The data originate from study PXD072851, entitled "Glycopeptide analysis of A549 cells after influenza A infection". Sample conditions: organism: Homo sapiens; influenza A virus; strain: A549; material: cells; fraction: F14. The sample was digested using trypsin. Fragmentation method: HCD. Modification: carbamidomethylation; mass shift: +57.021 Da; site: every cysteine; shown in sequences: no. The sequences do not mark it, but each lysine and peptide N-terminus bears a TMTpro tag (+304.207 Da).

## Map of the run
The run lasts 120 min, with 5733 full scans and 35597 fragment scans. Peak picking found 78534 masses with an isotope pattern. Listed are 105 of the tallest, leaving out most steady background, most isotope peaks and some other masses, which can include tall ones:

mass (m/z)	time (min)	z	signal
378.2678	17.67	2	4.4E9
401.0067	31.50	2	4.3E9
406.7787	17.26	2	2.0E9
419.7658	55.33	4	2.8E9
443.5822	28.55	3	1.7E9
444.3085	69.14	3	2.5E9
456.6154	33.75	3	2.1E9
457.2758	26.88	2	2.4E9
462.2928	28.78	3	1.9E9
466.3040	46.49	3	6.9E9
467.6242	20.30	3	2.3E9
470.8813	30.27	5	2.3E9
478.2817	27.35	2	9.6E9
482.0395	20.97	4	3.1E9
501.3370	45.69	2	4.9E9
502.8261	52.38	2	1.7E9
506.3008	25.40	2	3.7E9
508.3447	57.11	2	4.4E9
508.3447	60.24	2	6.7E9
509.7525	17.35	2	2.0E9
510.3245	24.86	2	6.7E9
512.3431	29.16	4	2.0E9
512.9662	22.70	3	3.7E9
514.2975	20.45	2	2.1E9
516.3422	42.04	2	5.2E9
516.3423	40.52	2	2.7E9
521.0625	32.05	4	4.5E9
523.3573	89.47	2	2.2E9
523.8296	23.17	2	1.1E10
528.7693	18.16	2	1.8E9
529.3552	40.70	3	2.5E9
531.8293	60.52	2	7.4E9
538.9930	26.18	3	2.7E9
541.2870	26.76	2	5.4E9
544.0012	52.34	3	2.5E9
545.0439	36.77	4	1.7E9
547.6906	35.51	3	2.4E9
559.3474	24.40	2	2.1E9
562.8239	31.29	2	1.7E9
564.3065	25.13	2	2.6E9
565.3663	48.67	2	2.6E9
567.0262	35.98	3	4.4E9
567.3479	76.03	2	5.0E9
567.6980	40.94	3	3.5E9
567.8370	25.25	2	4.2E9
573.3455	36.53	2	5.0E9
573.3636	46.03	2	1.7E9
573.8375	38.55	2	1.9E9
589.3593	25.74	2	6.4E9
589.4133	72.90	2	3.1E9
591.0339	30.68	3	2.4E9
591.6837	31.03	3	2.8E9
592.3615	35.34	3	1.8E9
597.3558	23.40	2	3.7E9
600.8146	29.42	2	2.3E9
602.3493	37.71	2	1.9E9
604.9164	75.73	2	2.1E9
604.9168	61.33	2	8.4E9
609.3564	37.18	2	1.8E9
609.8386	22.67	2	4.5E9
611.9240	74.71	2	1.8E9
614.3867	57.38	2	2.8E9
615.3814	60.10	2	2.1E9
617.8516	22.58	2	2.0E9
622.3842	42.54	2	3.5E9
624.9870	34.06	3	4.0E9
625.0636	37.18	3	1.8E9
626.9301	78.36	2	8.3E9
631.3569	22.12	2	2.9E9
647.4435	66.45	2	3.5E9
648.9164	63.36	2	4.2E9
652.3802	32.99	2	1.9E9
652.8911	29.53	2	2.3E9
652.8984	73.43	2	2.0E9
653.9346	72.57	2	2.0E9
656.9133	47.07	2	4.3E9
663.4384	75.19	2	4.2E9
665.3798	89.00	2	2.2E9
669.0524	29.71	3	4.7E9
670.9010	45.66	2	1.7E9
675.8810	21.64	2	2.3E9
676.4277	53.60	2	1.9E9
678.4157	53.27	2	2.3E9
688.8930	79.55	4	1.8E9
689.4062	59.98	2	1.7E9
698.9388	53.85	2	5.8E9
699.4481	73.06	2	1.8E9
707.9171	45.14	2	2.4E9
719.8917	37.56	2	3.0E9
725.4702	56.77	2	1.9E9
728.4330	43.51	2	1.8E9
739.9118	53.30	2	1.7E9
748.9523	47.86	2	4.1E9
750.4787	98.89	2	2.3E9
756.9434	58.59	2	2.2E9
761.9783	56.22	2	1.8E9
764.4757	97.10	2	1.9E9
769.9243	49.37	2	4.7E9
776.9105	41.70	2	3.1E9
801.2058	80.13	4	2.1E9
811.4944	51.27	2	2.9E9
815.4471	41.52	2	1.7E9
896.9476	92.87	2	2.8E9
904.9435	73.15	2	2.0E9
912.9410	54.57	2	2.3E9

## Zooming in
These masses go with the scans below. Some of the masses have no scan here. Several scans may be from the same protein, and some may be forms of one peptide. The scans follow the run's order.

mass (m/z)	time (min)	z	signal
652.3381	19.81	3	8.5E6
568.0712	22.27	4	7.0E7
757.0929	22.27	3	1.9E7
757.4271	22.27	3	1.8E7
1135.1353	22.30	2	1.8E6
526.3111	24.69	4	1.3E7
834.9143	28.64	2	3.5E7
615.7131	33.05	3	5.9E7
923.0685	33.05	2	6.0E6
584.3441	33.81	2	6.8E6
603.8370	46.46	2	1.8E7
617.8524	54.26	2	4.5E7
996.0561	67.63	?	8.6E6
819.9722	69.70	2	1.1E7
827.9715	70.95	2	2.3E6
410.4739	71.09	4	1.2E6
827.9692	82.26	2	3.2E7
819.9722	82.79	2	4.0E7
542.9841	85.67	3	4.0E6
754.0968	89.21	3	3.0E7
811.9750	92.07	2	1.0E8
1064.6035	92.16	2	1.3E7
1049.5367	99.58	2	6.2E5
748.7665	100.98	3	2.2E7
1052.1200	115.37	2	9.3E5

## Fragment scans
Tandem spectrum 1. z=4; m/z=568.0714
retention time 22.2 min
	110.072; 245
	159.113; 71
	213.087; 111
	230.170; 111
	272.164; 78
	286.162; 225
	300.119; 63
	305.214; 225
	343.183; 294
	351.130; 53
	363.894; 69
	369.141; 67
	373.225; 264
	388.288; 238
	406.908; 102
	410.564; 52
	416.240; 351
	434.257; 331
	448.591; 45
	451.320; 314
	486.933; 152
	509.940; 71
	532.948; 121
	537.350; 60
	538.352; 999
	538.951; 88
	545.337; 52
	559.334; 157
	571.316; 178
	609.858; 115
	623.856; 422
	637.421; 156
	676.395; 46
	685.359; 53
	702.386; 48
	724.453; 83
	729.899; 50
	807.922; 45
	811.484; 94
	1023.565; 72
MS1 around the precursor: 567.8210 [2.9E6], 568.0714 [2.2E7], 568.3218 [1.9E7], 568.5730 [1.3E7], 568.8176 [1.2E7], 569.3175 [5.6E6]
Fragment matches: [(451.32, "y(1)"), (538.35, "y(2)"), (637.42, "y(3)"), (724.45, "y(4)"), (811.48, "y(5)"), (1023.57, "y(7)"), (434.26, "b(1)"), (571.32, "b(2)"), (286.16, "b(2) 2+"), (685.36, "b(3)"), (343.18, "b(3) 2+"), (559.33, "b(4) 2+"), (373.23, "b(4) 3+"), (623.86, "b(5) 2+"), (416.24, "b(5) 3+"), (448.59, "b(6) 3+"), (729.90, "b(7) 2+"), (486.93, "b(7) 3+"), (807.92, "b(9)-H2O 2+"), (213.09, "PD internal"), (300.12, "PDS internal"), (676.40, "NKE internal"), (110.07, "immonium H"), (305.21, "cleaved tag")]
Best hit: EHNKEPDSSVSK, 0.99
Protein: Isoform 2 of Splicing regulatory glutamine/lysine-rich protein 1 (SREK1, Q8WXA9-2) (or a close relative)

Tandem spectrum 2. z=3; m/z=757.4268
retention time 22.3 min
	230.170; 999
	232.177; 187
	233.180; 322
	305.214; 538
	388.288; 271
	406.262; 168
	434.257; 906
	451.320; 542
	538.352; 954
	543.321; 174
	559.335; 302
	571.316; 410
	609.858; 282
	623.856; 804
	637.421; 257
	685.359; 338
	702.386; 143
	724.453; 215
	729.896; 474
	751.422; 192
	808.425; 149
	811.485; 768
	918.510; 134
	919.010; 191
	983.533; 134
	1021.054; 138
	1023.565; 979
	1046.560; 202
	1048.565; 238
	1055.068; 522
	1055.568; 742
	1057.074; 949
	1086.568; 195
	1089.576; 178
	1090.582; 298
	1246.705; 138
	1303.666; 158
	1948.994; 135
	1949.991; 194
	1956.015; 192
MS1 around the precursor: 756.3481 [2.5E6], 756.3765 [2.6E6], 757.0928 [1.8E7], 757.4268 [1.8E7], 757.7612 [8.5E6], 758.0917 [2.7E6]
Fragment matches: [(451.32, "y(1)"), (538.35, "y(2)"), (637.42, "y(3)"), (724.45, "y(4)"), (811.49, "y(5)"), (1023.57, "y(7)"), (918.51, "y(11) 2+"), (434.26, "b(1)"), (571.32, "b(2)"), (685.36, "b(3)"), (559.34, "b(4) 2+"), (1246.71, "b(5)"), (623.86, "b(5) 2+"), (729.90, "b(7) 2+"), (406.26, "a(1)"), (543.32, "a(2)"), (751.42, "precursor-NH3 3+"), (305.21, "cleaved tag"), (919.01, "y(11) 2+ isotope")]
Best hit: EHNKEPDSSVSK picked at isotope +1, 0.99
Protein: Isoform 2 of Splicing regulatory glutamine/lysine-rich protein 1 (SREK1, Q8WXA9-2) (or a close relative)

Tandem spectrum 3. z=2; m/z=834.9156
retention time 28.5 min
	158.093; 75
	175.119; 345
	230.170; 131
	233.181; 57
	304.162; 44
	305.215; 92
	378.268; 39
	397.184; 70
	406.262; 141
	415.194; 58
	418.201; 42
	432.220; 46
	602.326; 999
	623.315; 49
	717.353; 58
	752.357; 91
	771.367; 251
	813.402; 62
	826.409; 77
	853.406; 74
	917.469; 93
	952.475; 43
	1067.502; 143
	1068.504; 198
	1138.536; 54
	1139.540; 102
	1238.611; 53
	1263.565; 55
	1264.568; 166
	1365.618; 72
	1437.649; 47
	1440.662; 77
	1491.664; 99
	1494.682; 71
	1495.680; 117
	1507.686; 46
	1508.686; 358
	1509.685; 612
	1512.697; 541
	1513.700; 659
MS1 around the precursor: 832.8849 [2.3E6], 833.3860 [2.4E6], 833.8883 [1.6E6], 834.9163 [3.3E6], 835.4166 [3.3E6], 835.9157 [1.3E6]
Fragment matches: [(175.12, "y(1)"), (304.16, "y(2)"), (432.22, "y(3)"), (602.33, "y(5)"), (717.35, "y(6)"), (917.47, "y(8)"), (1263.57, "y(11)"), (406.26, "b(1)"), (623.32, "b(3)"), (752.36, "b(4)"), (853.41, "b(5)"), (952.48, "b(6)"), (1067.50, "b(7)"), (1138.54, "b(8)"), (158.09, "y(1)-NH3"), (415.19, "y(3)-NH3"), (378.27, "a(1)"), (305.22, "cleaved tag")]
Best hit: TGCETVDAVQER, 0.99
Protein: SUN domain-containing protein 1 (SUN1, O94901)

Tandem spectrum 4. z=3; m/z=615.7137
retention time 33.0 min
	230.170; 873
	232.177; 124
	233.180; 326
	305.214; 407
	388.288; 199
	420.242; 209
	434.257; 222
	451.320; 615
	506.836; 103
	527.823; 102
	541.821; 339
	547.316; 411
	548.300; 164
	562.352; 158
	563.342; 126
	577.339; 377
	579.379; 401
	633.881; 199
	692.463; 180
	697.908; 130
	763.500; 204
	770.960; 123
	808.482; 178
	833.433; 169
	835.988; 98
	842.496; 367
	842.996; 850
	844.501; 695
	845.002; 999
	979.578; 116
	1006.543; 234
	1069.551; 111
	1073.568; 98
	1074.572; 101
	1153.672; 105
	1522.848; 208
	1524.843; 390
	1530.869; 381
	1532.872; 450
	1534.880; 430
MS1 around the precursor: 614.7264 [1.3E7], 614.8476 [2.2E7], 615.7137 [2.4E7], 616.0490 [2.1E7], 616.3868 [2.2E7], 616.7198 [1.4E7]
Fragment matches: [(451.32, "y(1)"), (579.38, "y(2)"), (692.46, "y(3)"), (763.50, "y(4)"), (979.58, "y(6)"), (434.26, "b(1)"), (541.82, "b(4) 2+"), (1153.67, "b(5)"), (577.34, "b(5) 2+"), (633.88, "b(6) 2+"), (697.91, "b(7) 2+"), (562.35, "y(2)-NH3"), (305.21, "cleaved tag")]
Best hit: EKSEAIQK, 0.99
Protein: SUN domain-containing protein 1 (SUN1, O94901)

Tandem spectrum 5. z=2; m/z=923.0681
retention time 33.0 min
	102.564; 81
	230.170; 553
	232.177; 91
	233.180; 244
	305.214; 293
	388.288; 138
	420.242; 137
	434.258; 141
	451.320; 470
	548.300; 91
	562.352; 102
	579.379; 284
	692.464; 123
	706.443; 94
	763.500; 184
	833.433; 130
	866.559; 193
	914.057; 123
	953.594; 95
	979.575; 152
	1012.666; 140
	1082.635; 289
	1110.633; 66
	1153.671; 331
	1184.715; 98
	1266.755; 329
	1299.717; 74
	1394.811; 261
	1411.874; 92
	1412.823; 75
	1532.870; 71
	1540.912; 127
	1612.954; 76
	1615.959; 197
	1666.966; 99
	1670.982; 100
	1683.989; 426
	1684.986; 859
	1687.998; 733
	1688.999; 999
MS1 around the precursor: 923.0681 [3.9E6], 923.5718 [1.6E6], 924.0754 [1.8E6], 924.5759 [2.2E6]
Same neutral mass as scan 4, in a different charge state and at about the same time. The peaks in common include that scan's b(1), b(5), y(1), y(2), y(3), y(4) and y(6).
Fragment matches: [(451.32, "y(1)"), (579.38, "y(2)"), (692.46, "y(3)"), (763.50, "y(4)"), (979.58, "y(6)"), (1411.87, "y(7)"), (706.44, "y(7) 2+"), (434.26, "b(1)"), (866.56, "b(2)"), (953.59, "b(3)"), (1082.64, "b(4)"), (1153.67, "b(5)"), (1266.76, "b(6)"), (1394.81, "b(7)"), (562.35, "y(2)-NH3"), (914.06, "precursor-H2O 2+"), (305.21, "cleaved tag")]
Best hit: EKSEAIQK, 0.99
Protein: SUN domain-containing protein 1 (SUN1, O94901)

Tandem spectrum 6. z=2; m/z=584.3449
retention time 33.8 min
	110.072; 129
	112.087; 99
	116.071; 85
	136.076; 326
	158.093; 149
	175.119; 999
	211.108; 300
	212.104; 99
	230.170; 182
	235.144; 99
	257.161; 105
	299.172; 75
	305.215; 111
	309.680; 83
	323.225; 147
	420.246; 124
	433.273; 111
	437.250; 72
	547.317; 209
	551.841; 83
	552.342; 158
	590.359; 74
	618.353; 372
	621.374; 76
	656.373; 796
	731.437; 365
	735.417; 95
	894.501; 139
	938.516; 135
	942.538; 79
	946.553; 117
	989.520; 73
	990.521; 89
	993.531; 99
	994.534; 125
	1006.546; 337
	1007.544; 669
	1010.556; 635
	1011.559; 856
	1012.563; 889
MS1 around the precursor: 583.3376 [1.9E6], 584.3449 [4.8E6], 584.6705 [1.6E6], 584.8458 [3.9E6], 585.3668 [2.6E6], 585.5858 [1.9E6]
Fragment matches: [(175.12, "y(1)"), (437.25, "y(3)"), (621.37, "y(5)"), (735.42, "y(6)"), (433.27, "b(1)"), (547.32, "b(2)"), (618.35, "b(3)"), (731.44, "b(4)"), (894.50, "b(5)"), (158.09, "y(1)-NH3"), (257.16, "y(2)-NH3"), (590.36, "a(3)"), (299.17, "NAL internal"), (112.09, "immonium R-NH3"), (136.08, "immonium Y"), (305.22, "cleaved tag")]
Best hit: QNALYVR, 0.99
Protein: Sorting nexin-13 (SNX13, Q9Y5W8)

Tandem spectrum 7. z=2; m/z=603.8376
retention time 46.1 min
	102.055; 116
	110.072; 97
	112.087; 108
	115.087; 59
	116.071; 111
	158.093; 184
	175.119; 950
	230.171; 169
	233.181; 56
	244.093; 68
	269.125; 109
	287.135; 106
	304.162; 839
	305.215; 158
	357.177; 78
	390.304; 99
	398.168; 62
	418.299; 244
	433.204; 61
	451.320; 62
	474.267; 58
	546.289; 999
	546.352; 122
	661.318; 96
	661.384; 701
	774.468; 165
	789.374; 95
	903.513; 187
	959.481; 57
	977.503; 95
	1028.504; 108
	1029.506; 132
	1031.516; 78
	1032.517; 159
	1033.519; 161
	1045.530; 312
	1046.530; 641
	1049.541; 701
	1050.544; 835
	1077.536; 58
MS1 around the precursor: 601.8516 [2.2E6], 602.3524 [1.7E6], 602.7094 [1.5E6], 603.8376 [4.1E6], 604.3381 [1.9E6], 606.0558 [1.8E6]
Fragment matches: [(175.12, "y(1)"), (304.16, "y(2)"), (433.20, "y(3)"), (546.29, "y(4)"), (661.32, "y(5)"), (789.37, "y(6)"), (418.30, "b(1)"), (546.35, "b(2)"), (661.38, "b(3)"), (774.47, "b(4)"), (903.51, "b(5)"), (158.09, "y(1)-NH3"), (287.14, "y(2)-NH3"), (390.30, "a(1)"), (244.09, "QD internal"), (357.18, "QDL internal"), (102.06, "immonium E"), (112.09, "immonium R-NH3"), (305.22, "cleaved tag")]
Best hit: LQDLEER, 0.85 or LQDIEER, 0.15
These differ only by I and L, which have the same mass.
Protein: Pre-mRNA-splicing factor ATP-dependent RNA helicase DHX16 (DHX16, O60231) (or a close relative)

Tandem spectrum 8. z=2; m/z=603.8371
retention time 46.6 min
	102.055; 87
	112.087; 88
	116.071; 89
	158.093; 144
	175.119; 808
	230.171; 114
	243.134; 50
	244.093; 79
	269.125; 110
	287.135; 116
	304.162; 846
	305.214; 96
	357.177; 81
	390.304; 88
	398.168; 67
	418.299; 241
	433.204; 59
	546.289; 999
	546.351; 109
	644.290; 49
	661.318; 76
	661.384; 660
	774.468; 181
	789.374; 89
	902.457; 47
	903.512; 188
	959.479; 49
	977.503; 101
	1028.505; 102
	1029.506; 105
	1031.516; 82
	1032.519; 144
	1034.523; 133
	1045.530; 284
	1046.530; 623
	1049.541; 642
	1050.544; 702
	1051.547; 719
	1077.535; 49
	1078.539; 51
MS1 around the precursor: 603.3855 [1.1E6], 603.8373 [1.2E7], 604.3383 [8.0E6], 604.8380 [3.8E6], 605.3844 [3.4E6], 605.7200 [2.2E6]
Same precursor as scan 7. Recurring here: that scan's b(4), b(5), y(1), y(2), y(3), y(4), y(5) and y(6).
Fragment matches: [(175.12, "y(1)"), (304.16, "y(2)"), (433.20, "y(3)"), (546.29, "y(4)"), (661.32, "y(5)"), (789.37, "y(6)"), (418.30, "b(1)"), (661.38, "b(3)"), (774.47, "b(4)"), (903.51, "b(5)"), (158.09, "y(1)-NH3"), (287.14, "y(2)-NH3"), (644.29, "y(5)-NH3"), (390.30, "a(1)"), (243.13, "LE internal"), (244.09, "QD internal"), (357.18, "QDL internal"), (102.06, "immonium E"), (112.09, "immonium R-NH3"), (305.21, "cleaved tag")]
Best hit: LQDLEER, 0.85 or LQDIEER, 0.15
These differ only by I and L, which have the same mass.
Protein: Pre-mRNA-splicing factor ATP-dependent RNA helicase DHX16 (DHX16, O60231) (or a close relative)

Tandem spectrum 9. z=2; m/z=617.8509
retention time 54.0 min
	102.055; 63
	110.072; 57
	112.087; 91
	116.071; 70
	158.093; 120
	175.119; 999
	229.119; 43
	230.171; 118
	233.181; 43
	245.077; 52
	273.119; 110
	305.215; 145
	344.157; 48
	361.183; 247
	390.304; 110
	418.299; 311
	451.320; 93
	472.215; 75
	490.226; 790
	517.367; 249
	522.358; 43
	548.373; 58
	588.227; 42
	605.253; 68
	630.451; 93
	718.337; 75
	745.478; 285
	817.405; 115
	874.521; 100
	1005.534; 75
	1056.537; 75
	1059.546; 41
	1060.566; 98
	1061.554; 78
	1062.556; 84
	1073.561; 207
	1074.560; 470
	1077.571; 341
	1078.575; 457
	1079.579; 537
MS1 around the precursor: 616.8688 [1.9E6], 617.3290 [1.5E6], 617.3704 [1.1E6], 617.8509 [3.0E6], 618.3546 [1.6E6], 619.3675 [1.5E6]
Fragment matches: [(175.12, "y(1)"), (361.18, "y(3)"), (490.23, "y(4)"), (605.25, "y(5)"), (718.34, "y(6)"), (817.41, "y(7)"), (418.30, "b(1)"), (517.37, "b(2)"), (630.45, "b(3)"), (745.48, "b(4)"), (874.52, "b(5)"), (158.09, "y(1)-NH3"), (273.12, "y(2)-NH3"), (344.16, "y(3)-NH3"), (472.22, "y(4)-H2O"), (588.23, "y(5)-NH3"), (390.30, "a(1)"), (229.12, "LD internal"), (245.08, "DE internal"), (102.06, "immonium E"), (112.09, "immonium R-NH3"), (305.22, "cleaved tag")]
Best hit: LVLDEADR, 0.85 or LVIDEADR, 0.10
These differ only by I and L, which have the same mass.
Protein: Probable ATP-dependent RNA helicase DDX5 (DDX5, P17844) (or a close relative)

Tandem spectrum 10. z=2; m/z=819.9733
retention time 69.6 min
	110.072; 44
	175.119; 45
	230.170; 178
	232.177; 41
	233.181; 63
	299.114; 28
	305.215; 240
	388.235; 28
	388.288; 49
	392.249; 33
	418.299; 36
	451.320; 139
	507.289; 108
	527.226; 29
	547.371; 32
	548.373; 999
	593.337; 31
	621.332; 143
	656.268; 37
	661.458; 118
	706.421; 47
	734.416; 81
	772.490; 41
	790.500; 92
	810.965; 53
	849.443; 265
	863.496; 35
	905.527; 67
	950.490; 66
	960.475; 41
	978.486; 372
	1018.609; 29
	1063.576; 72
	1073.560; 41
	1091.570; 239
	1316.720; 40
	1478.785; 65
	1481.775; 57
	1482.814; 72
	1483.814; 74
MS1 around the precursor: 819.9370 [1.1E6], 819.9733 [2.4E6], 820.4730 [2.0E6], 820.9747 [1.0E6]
Fragment matches: [(451.32, "y(1)"), (548.37, "y(2)"), (661.46, "y(3)"), (790.50, "y(4)"), (905.53, "y(5)"), (1018.61, "y(6)"), (507.29, "b(1)"), (621.33, "b(2)"), (734.42, "b(3)"), (849.44, "b(4)"), (978.49, "b(5)"), (1091.57, "b(6)"), (772.49, "y(4)-H2O"), (960.48, "b(5)-H2O"), (1073.56, "b(6)-H2O"), (593.34, "a(2)"), (706.42, "a(3)"), (950.49, "a(5)"), (1063.58, "a(6)"), (810.97, "precursor-H2O 2+"), (305.22, "cleaved tag")]
Best hit: W(ox)NLDELPK, 0.90
Protein: Probable ATP-dependent RNA helicase DDX5 (DDX5, P17844)

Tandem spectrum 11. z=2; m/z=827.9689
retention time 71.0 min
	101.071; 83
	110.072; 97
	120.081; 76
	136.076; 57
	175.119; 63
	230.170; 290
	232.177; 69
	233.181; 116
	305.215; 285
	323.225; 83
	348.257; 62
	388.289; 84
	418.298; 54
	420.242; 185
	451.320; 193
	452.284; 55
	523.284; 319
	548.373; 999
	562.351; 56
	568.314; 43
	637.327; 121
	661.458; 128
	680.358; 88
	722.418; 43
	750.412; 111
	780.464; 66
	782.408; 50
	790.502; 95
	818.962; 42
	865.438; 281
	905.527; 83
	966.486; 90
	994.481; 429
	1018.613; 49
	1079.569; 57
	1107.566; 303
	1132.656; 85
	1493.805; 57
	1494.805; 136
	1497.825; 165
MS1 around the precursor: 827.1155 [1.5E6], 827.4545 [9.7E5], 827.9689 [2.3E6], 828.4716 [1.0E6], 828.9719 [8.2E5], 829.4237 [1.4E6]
Against scan 10, the neutral mass is about 15.99 Da heavier. The peaks in common include that scan's y(1), y(2), y(3), y(4), y(5) and y(6). Shifted by that mass: scan 10's b(1) to 523.28, b(2) to 637.33, b(3) to 750.41, b(4) to 865.44, b(5) to 994.48.
Fragment matches: [(451.32, "y(1)"), (548.37, "y(2)"), (661.46, "y(3)"), (790.50, "y(4)"), (905.53, "y(5)"), (1018.61, "y(6)"), (1132.66, "y(7)"), (523.28, "b(1)"), (637.33, "b(2)"), (750.41, "b(3)"), (865.44, "b(4)"), (994.48, "b(5)"), (1107.57, "b(6)"), (722.42, "a(3)"), (966.49, "a(5)"), (1079.57, "a(6)"), (818.96, "precursor-H2O 2+"), (305.22, "cleaved tag")]
Best hit: W(diox)NLDELPK, 0.90
Protein: Probable ATP-dependent RNA helicase DDX5 (DDX5, P17844)

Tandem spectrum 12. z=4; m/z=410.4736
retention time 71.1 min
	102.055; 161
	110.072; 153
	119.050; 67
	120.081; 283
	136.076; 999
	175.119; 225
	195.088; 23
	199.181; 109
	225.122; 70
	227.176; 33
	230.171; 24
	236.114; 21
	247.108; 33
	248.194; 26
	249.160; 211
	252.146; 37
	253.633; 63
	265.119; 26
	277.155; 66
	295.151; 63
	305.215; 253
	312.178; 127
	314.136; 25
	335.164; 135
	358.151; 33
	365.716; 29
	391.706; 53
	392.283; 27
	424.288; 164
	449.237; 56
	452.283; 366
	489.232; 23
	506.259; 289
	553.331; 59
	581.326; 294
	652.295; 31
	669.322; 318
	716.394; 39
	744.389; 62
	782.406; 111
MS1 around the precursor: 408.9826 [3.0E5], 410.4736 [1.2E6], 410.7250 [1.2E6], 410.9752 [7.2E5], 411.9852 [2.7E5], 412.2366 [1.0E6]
Fragment matches: [(175.12, "y(1)"), (312.18, "y(2)"), (449.24, "y(3)"), (225.12, "y(3) 2+"), (506.26, "y(4)"), (253.63, "y(4) 2+"), (669.32, "y(5)"), (335.16, "y(5) 2+"), (782.41, "y(6)"), (391.71, "y(6) 2+"), (452.28, "b(1)"), (581.33, "b(2)"), (744.39, "b(3)"), (295.15, "y(2)-NH3"), (489.23, "y(4)-NH3"), (652.30, "y(5)-NH3"), (424.29, "a(1)"), (553.33, "a(2)"), (716.39, "a(3)"), (195.09, "GH internal"), (199.18, "LL-CO internal"), (227.18, "LL internal"), (249.16, "YL-CO internal"), (277.16, "YL internal"), (358.15, "YGH internal"), (102.06, "immonium E"), (110.07, "immonium H"), (120.08, "immonium F"), (136.08, "immonium Y"), (305.22, "cleaved tag")]
Best hit: FEYLLYGHHR, 0.99
Protein: Zinc finger and BTB domain-containing protein 14 (ZBTB14, O43829)

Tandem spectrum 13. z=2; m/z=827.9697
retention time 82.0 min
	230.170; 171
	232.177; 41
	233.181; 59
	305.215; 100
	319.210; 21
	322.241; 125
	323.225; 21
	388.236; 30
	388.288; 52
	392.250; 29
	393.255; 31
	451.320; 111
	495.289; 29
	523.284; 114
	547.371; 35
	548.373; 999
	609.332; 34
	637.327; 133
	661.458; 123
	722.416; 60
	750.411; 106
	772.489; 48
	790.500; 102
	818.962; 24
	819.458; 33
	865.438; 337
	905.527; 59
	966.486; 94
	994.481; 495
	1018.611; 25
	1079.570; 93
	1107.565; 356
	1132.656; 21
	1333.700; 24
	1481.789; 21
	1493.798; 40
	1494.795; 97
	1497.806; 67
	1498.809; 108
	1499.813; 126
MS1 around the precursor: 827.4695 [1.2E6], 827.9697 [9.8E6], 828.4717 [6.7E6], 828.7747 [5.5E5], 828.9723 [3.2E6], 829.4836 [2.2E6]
Same precursor as scan 11, but 11 min later. The peaks in common include that scan's b(6), y(1), y(2), y(3), y(4), y(5), y(6) and y(7).
Fragment matches: [(451.32, "y(1)"), (548.37, "y(2)"), (661.46, "y(3)"), (790.50, "y(4)"), (905.53, "y(5)"), (1018.61, "y(6)"), (1132.66, "y(7)"), (523.28, "b(1)"), (637.33, "b(2)"), (750.41, "b(3)"), (865.44, "b(4)"), (994.48, "b(5)"), (1107.57, "b(6)"), (772.49, "y(4)-H2O"), (495.29, "a(1)"), (609.33, "a(2)"), (722.42, "a(3)"), (966.49, "a(5)"), (1079.57, "a(6)"), (818.96, "precursor-H2O 2+"), (819.46, "precursor-NH3 2+"), (305.22, "cleaved tag")]
Best hit: W(diox)NLDELPK, 0.90
Protein: Probable ATP-dependent RNA helicase DDX5 (DDX5, P17844)

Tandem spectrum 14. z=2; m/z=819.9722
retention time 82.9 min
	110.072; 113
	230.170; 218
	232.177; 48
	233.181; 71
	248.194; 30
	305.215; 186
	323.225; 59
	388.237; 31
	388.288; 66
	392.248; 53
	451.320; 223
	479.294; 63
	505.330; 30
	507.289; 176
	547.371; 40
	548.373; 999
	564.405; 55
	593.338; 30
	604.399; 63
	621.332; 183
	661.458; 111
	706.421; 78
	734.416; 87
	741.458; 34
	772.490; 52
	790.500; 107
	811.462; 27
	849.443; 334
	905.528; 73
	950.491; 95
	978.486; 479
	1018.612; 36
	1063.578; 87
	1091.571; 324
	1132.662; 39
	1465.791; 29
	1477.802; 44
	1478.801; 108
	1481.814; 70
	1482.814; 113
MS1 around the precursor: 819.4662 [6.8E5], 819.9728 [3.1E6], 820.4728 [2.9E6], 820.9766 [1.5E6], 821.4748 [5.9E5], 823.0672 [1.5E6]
Same precursor as scan 10, but 13 min later. The peaks in common include scan 10's b(5), b(6), y(1), y(2), y(3), y(4), y(5) and y(6).
Fragment matches: [(451.32, "y(1)"), (548.37, "y(2)"), (661.46, "y(3)"), (790.50, "y(4)"), (905.53, "y(5)"), (1018.61, "y(6)"), (1132.66, "y(7)"), (507.29, "b(1)"), (621.33, "b(2)"), (734.42, "b(3)"), (849.44, "b(4)"), (978.49, "b(5)"), (1091.57, "b(6)"), (772.49, "y(4)-H2O"), (479.29, "a(1)"), (593.34, "a(2)"), (706.42, "a(3)"), (950.49, "a(5)"), (1063.58, "a(6)"), (811.46, "precursor-NH3 2+"), (305.22, "cleaved tag")]
Best hit: W(ox)NLDELPK, 0.90
Protein: Probable ATP-dependent RNA helicase DDX5 (DDX5, P17844)

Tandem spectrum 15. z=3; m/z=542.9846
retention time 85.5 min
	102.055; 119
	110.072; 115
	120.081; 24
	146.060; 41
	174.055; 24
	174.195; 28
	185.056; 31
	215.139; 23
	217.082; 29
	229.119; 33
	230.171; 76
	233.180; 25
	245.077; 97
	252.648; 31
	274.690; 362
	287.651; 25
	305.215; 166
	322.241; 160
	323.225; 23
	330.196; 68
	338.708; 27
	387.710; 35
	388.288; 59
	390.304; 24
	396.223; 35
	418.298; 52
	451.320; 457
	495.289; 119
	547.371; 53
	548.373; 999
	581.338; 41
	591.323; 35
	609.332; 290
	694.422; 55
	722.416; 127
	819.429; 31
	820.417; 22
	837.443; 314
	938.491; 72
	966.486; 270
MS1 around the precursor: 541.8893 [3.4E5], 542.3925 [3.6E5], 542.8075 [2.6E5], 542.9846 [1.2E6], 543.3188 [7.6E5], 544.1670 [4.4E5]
Compared with scan 14, the neutral mass is about 12.00 Da lighter. Recurring here: that scan's y(1) and y(2). Shifted by that mass: scan 14's b(1) to 495.29, b(2) to 609.33, b(3) to 722.42, b(4) to 837.44, b(5) to 966.49.
Fragment matches: [(451.32, "y(1)"), (548.37, "y(2)"), (274.69, "y(2) 2+"), (495.29, "b(1)"), (609.33, "b(2)"), (722.42, "b(3)"), (837.44, "b(4)"), (966.49, "b(5)"), (591.32, "b(2)-H2O"), (819.43, "b(4)-H2O"), (820.42, "b(4)-NH3"), (581.34, "a(2)"), (694.42, "a(3)"), (938.49, "a(5)"), (217.08, "DE-CO internal"), (229.12, "LD internal"), (245.08, "DE internal"), (102.06, "immonium E"), (305.22, "cleaved tag")]
Best hit: W(kyn)NLDELPK, 0.90
Protein: Probable ATP-dependent RNA helicase DDX5 (DDX5, P17844)

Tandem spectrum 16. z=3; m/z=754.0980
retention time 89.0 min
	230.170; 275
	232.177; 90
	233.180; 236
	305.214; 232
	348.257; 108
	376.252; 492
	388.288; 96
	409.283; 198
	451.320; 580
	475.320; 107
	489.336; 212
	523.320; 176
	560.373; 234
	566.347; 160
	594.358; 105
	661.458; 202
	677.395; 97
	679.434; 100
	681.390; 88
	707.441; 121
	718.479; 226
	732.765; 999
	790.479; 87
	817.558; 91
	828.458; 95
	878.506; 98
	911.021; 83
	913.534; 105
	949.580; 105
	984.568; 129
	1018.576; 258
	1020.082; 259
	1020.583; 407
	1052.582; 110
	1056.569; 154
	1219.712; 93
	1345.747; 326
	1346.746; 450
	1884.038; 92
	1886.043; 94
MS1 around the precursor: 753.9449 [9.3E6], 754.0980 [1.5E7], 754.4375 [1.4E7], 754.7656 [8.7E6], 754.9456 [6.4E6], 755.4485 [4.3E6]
Fragment matches: [(451.32, "y(1)"), (661.46, "y(3)"), (817.56, "y(4)"), (409.28, "y(4) 2+"), (376.25, "b(1)"), (489.34, "b(2)"), (560.37, "b(3)"), (707.44, "b(4)"), (878.51, "b(6)"), (1219.71, "y(8)-CH4SO"), (348.26, "a(1)"), (732.77, "precursor-CH4SO 3+"), (305.21, "cleaved tag")]
Best hit: ALAFNGVM(ox)FGDRPLK, 0.99
Protein: Isoform 2 of Splicing regulatory glutamine/lysine-rich protein 1 (SREK1, Q8WXA9-2) (or a close relative)

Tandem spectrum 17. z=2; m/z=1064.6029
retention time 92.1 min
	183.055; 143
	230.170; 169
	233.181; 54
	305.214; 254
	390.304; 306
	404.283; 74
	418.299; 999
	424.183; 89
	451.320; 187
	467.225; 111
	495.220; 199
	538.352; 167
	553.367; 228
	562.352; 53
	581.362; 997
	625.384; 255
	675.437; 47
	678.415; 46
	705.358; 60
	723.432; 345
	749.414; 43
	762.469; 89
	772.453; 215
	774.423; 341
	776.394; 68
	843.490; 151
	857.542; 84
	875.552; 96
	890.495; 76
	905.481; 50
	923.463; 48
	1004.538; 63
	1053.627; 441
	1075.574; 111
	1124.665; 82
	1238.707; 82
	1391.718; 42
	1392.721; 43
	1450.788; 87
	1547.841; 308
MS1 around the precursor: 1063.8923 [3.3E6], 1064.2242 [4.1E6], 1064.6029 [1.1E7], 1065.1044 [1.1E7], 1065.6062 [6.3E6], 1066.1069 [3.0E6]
Fragment matches: [(451.32, "y(1)"), (538.35, "y(2)"), (625.38, "y(3)"), (772.45, "y(4)"), (843.49, "y(5)"), (1053.63, "y(7)"), (1124.67, "y(8)"), (1238.71, "y(9)"), (1450.79, "y(11)"), (1547.84, "y(12)"), (774.42, "y(12) 2+"), (418.30, "b(1)"), (581.36, "b(2)"), (678.42, "b(3)"), (890.50, "b(5)"), (1004.54, "b(6)"), (1075.57, "b(7)"), (390.30, "a(1)"), (553.37, "a(2)"), (424.18, "PPDN internal"), (495.22, "PPDNA internal"), (305.21, "cleaved tag")]
Best hit: LYPPDNAPLAFSSK, 0.99
Protein: Isoform 2 of Splicing regulatory glutamine/lysine-rich protein 1 (SREK1, Q8WXA9-2)

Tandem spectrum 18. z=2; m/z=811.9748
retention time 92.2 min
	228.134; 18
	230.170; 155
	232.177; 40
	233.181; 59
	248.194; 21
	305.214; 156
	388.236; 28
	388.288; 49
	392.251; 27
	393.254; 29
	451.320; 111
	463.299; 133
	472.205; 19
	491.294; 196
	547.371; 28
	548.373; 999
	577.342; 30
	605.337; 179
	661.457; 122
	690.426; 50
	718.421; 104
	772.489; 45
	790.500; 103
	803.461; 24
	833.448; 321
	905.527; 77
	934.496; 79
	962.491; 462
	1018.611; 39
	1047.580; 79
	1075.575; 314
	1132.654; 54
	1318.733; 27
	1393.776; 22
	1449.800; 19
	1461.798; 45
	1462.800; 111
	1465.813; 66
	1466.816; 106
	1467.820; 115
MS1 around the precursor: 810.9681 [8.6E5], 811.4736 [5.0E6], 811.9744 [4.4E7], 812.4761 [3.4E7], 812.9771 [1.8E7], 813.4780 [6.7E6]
Compared with scan 15, the neutral mass is about 4.00 Da lighter. The peaks in common include that scan's y(1) and y(2). Moved by the same mass: that scan's b(1) to 491.29, b(2) to 605.34, b(3) to 718.42, b(4) to 833.45, b(5) to 962.49.
Fragment matches: [(451.32, "y(1)"), (548.37, "y(2)"), (661.46, "y(3)"), (790.50, "y(4)"), (905.53, "y(5)"), (1018.61, "y(6)"), (1132.65, "y(7)"), (491.29, "b(1)"), (605.34, "b(2)"), (718.42, "b(3)"), (833.45, "b(4)"), (962.49, "b(5)"), (1075.58, "b(6)"), (772.49, "y(4)-H2O"), (463.30, "a(1)"), (577.34, "a(2)"), (690.43, "a(3)"), (934.50, "a(5)"), (1047.58, "a(6)"), (803.46, "precursor-NH3 2+"), (228.13, "NL internal"), (472.21, "NLDE internal"), (305.21, "cleaved tag")]
Best hit: WNLDELPK, 0.99
Protein: Probable ATP-dependent RNA helicase DDX5 (DDX5, P17844)

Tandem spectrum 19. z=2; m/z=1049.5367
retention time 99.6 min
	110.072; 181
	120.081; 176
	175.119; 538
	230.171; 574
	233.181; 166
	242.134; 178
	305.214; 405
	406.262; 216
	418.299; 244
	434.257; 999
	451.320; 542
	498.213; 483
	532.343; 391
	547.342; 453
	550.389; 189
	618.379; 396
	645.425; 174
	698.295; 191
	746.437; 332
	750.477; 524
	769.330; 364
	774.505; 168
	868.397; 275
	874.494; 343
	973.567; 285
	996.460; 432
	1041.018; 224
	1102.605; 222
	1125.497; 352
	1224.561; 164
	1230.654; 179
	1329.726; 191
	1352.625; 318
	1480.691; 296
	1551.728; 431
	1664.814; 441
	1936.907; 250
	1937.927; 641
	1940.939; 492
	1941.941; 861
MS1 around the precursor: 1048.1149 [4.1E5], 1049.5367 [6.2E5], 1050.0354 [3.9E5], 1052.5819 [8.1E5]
Fragment matches: [(175.12, "y(1)"), (498.21, "y(3)"), (698.30, "y(5)"), (769.33, "y(6)"), (868.40, "y(7)"), (996.46, "y(8)"), (1125.50, "y(9)"), (1224.56, "y(10)"), (1352.63, "y(11)"), (1480.69, "y(12)"), (1551.73, "y(13)"), (1664.81, "y(14)"), (434.26, "b(1)"), (547.34, "b(2)"), (618.38, "b(3)"), (746.44, "b(4)"), (874.49, "b(5)"), (973.57, "b(6)"), (1102.61, "b(7)"), (1230.65, "b(8)"), (1329.73, "b(9)"), (406.26, "a(1)"), (1041.02, "precursor-NH3 2+"), (305.21, "cleaved tag")]
Best hit: ELAQQVQ(deam)QVAAEYCR, 0.99
Protein: Probable ATP-dependent RNA helicase DDX5 (DDX5, P17844)

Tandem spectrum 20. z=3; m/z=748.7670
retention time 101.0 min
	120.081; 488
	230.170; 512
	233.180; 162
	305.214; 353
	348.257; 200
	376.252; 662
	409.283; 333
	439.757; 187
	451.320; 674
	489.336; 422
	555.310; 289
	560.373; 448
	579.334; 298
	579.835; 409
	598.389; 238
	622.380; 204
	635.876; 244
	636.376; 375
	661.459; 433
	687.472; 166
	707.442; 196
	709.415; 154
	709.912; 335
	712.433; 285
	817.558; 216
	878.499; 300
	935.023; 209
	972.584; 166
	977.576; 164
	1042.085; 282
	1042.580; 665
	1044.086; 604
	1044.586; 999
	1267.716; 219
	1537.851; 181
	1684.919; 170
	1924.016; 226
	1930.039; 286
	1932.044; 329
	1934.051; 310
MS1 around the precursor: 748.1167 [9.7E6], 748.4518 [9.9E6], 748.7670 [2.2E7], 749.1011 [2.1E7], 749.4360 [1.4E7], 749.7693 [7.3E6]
Compared with scan 16, this peptide measures about 15.99 Da lighter. Recurring here: scan 16's b(2), b(3), b(4), b(6), y(1), y(3), y(4) and y(4) 2+.
Fragment matches: [(451.32, "y(1)"), (661.46, "y(3)"), (817.56, "y(4)"), (409.28, "y(4) 2+"), (1267.72, "y(8)"), (1537.85, "y(11)"), (1684.92, "y(12)"), (935.02, "y(14) 2+"), (376.25, "b(1)"), (489.34, "b(2)"), (560.37, "b(3)"), (707.44, "b(4)"), (878.50, "b(6)"), (977.58, "b(7)"), (972.58, "y(6)-NH3"), (348.26, "a(1)"), (120.08, "immonium F"), (305.21, "cleaved tag")]
Best hit: ALAFNGVMFGDRPLK, 0.99
Protein: Isoform 2 of Splicing regulatory glutamine/lysine-rich protein 1 (SREK1, Q8WXA9-2) (or a close relative)

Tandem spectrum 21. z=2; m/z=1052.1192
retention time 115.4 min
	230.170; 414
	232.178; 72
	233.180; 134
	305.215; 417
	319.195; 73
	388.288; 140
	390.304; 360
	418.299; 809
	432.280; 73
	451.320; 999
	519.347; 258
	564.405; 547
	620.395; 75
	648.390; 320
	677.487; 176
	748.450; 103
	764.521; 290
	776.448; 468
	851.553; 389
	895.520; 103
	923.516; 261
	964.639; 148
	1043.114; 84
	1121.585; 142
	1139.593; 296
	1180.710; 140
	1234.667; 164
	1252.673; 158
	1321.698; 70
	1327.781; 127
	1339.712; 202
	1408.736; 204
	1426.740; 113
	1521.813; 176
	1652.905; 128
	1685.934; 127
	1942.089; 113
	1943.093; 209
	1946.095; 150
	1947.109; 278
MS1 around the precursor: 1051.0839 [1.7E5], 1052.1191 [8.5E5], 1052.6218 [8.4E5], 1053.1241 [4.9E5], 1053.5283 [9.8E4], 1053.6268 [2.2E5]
Fragment matches: [(451.32, "y(1)"), (564.41, "y(2)"), (677.49, "y(3)"), (764.52, "y(4)"), (851.55, "y(5)"), (964.64, "y(6)"), (1180.71, "y(8)"), (1327.78, "y(9)"), (1685.93, "y(12)"), (418.30, "b(1)"), (519.35, "b(2)"), (648.39, "b(3)"), (776.45, "b(4)"), (923.52, "b(5)"), (1139.59, "b(7)"), (1252.67, "b(8)"), (1339.71, "b(9)"), (1426.74, "b(10)"), (1652.91, "b(12)"), (1121.59, "b(7)-H2O"), (1234.67, "b(8)-H2O"), (1321.70, "b(9)-H2O"), (1408.74, "b(10)-H2O"), (1521.81, "b(11)-H2O"), (390.30, "a(1)"), (620.40, "a(3)"), (748.45, "a(4)"), (895.52, "a(5)"), (1043.11, "precursor-H2O 2+"), (305.22, "cleaved tag")]
Best hit: ITEQFESLSSILK, 0.99
Protein: Sorting nexin-13 (SNX13, Q9Y5W8)

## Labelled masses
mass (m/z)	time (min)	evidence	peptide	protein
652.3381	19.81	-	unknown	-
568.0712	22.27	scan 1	EHNKEPDSSVSK	SREK1 (or a close relative)
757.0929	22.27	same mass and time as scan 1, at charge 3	EHNKEPDSSVSK	SREK1 (or a close relative)
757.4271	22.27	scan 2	EHNKEPDSSVSK picked at isotope +1	SREK1 (or a close relative)
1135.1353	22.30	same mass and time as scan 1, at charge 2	EHNKEPDSSVSK	SREK1 (or a close relative)
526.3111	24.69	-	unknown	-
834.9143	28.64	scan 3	TGCETVDAVQER	SUN1
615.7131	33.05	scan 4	EKSEAIQK	SUN1
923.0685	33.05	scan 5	EKSEAIQK	SUN1
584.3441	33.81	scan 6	QNALYVR	SNX13
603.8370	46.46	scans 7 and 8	LQDLEER	DHX16 (or a close relative)
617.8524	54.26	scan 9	LVLDEADR	DDX5 (or a close relative)
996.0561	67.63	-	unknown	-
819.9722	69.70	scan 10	W(ox)NLDELPK	DDX5
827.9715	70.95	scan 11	W(diox)NLDELPK	DDX5
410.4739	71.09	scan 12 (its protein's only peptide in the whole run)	FEYLLYGHHR	ZBTB14 (rests on one peptide)
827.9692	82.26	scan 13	W(diox)NLDELPK	DDX5
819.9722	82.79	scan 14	W(ox)NLDELPK	DDX5
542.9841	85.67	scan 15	W(kyn)NLDELPK	DDX5
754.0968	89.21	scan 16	ALAFNGVM(ox)FGDRPLK	SREK1 (or a close relative)
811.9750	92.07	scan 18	WNLDELPK	DDX5
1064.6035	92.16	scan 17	LYPPDNAPLAFSSK	SREK1
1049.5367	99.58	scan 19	ELAQQVQ(deam)QVAAEYCR	DDX5
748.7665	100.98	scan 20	ALAFNGVMFGDRPLK	SREK1 (or a close relative)
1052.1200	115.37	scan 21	ITEQFESLSSILK	SNX13

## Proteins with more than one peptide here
- Scans 1, 2, 16, 17 and 20: 3 peptides of Isoform 2 of Splicing regulatory glutamine/lysine-rich protein 1 (SREK1, Q8WXA9-2). These scans cover residues 50-63, 238-252 and 578-589 of its 624 residues. 2 of the peptides could also come from a close relative.
- Scans 3, 4 and 5: 2 peptides of SUN domain-containing protein 1 (SUN1, O94901). These scans cover residues 447-454 and 497-508 of its 785 residues.
- Scans 6 and 21: 2 peptides of Sorting nexin-13 (SNX13, Q9Y5W8). These scans cover residues 505-511 and 623-635 of its 968 residues.
- Scans 9, 10, 11, 13, 14, 15, 18 and 19: 3 peptides of Probable ATP-dependent RNA helicase DDX5 (DDX5, P17844). These scans cover residues 46-53, 178-192 and 245-252 of its 614 residues. 1 of the peptides could also come from a close relative.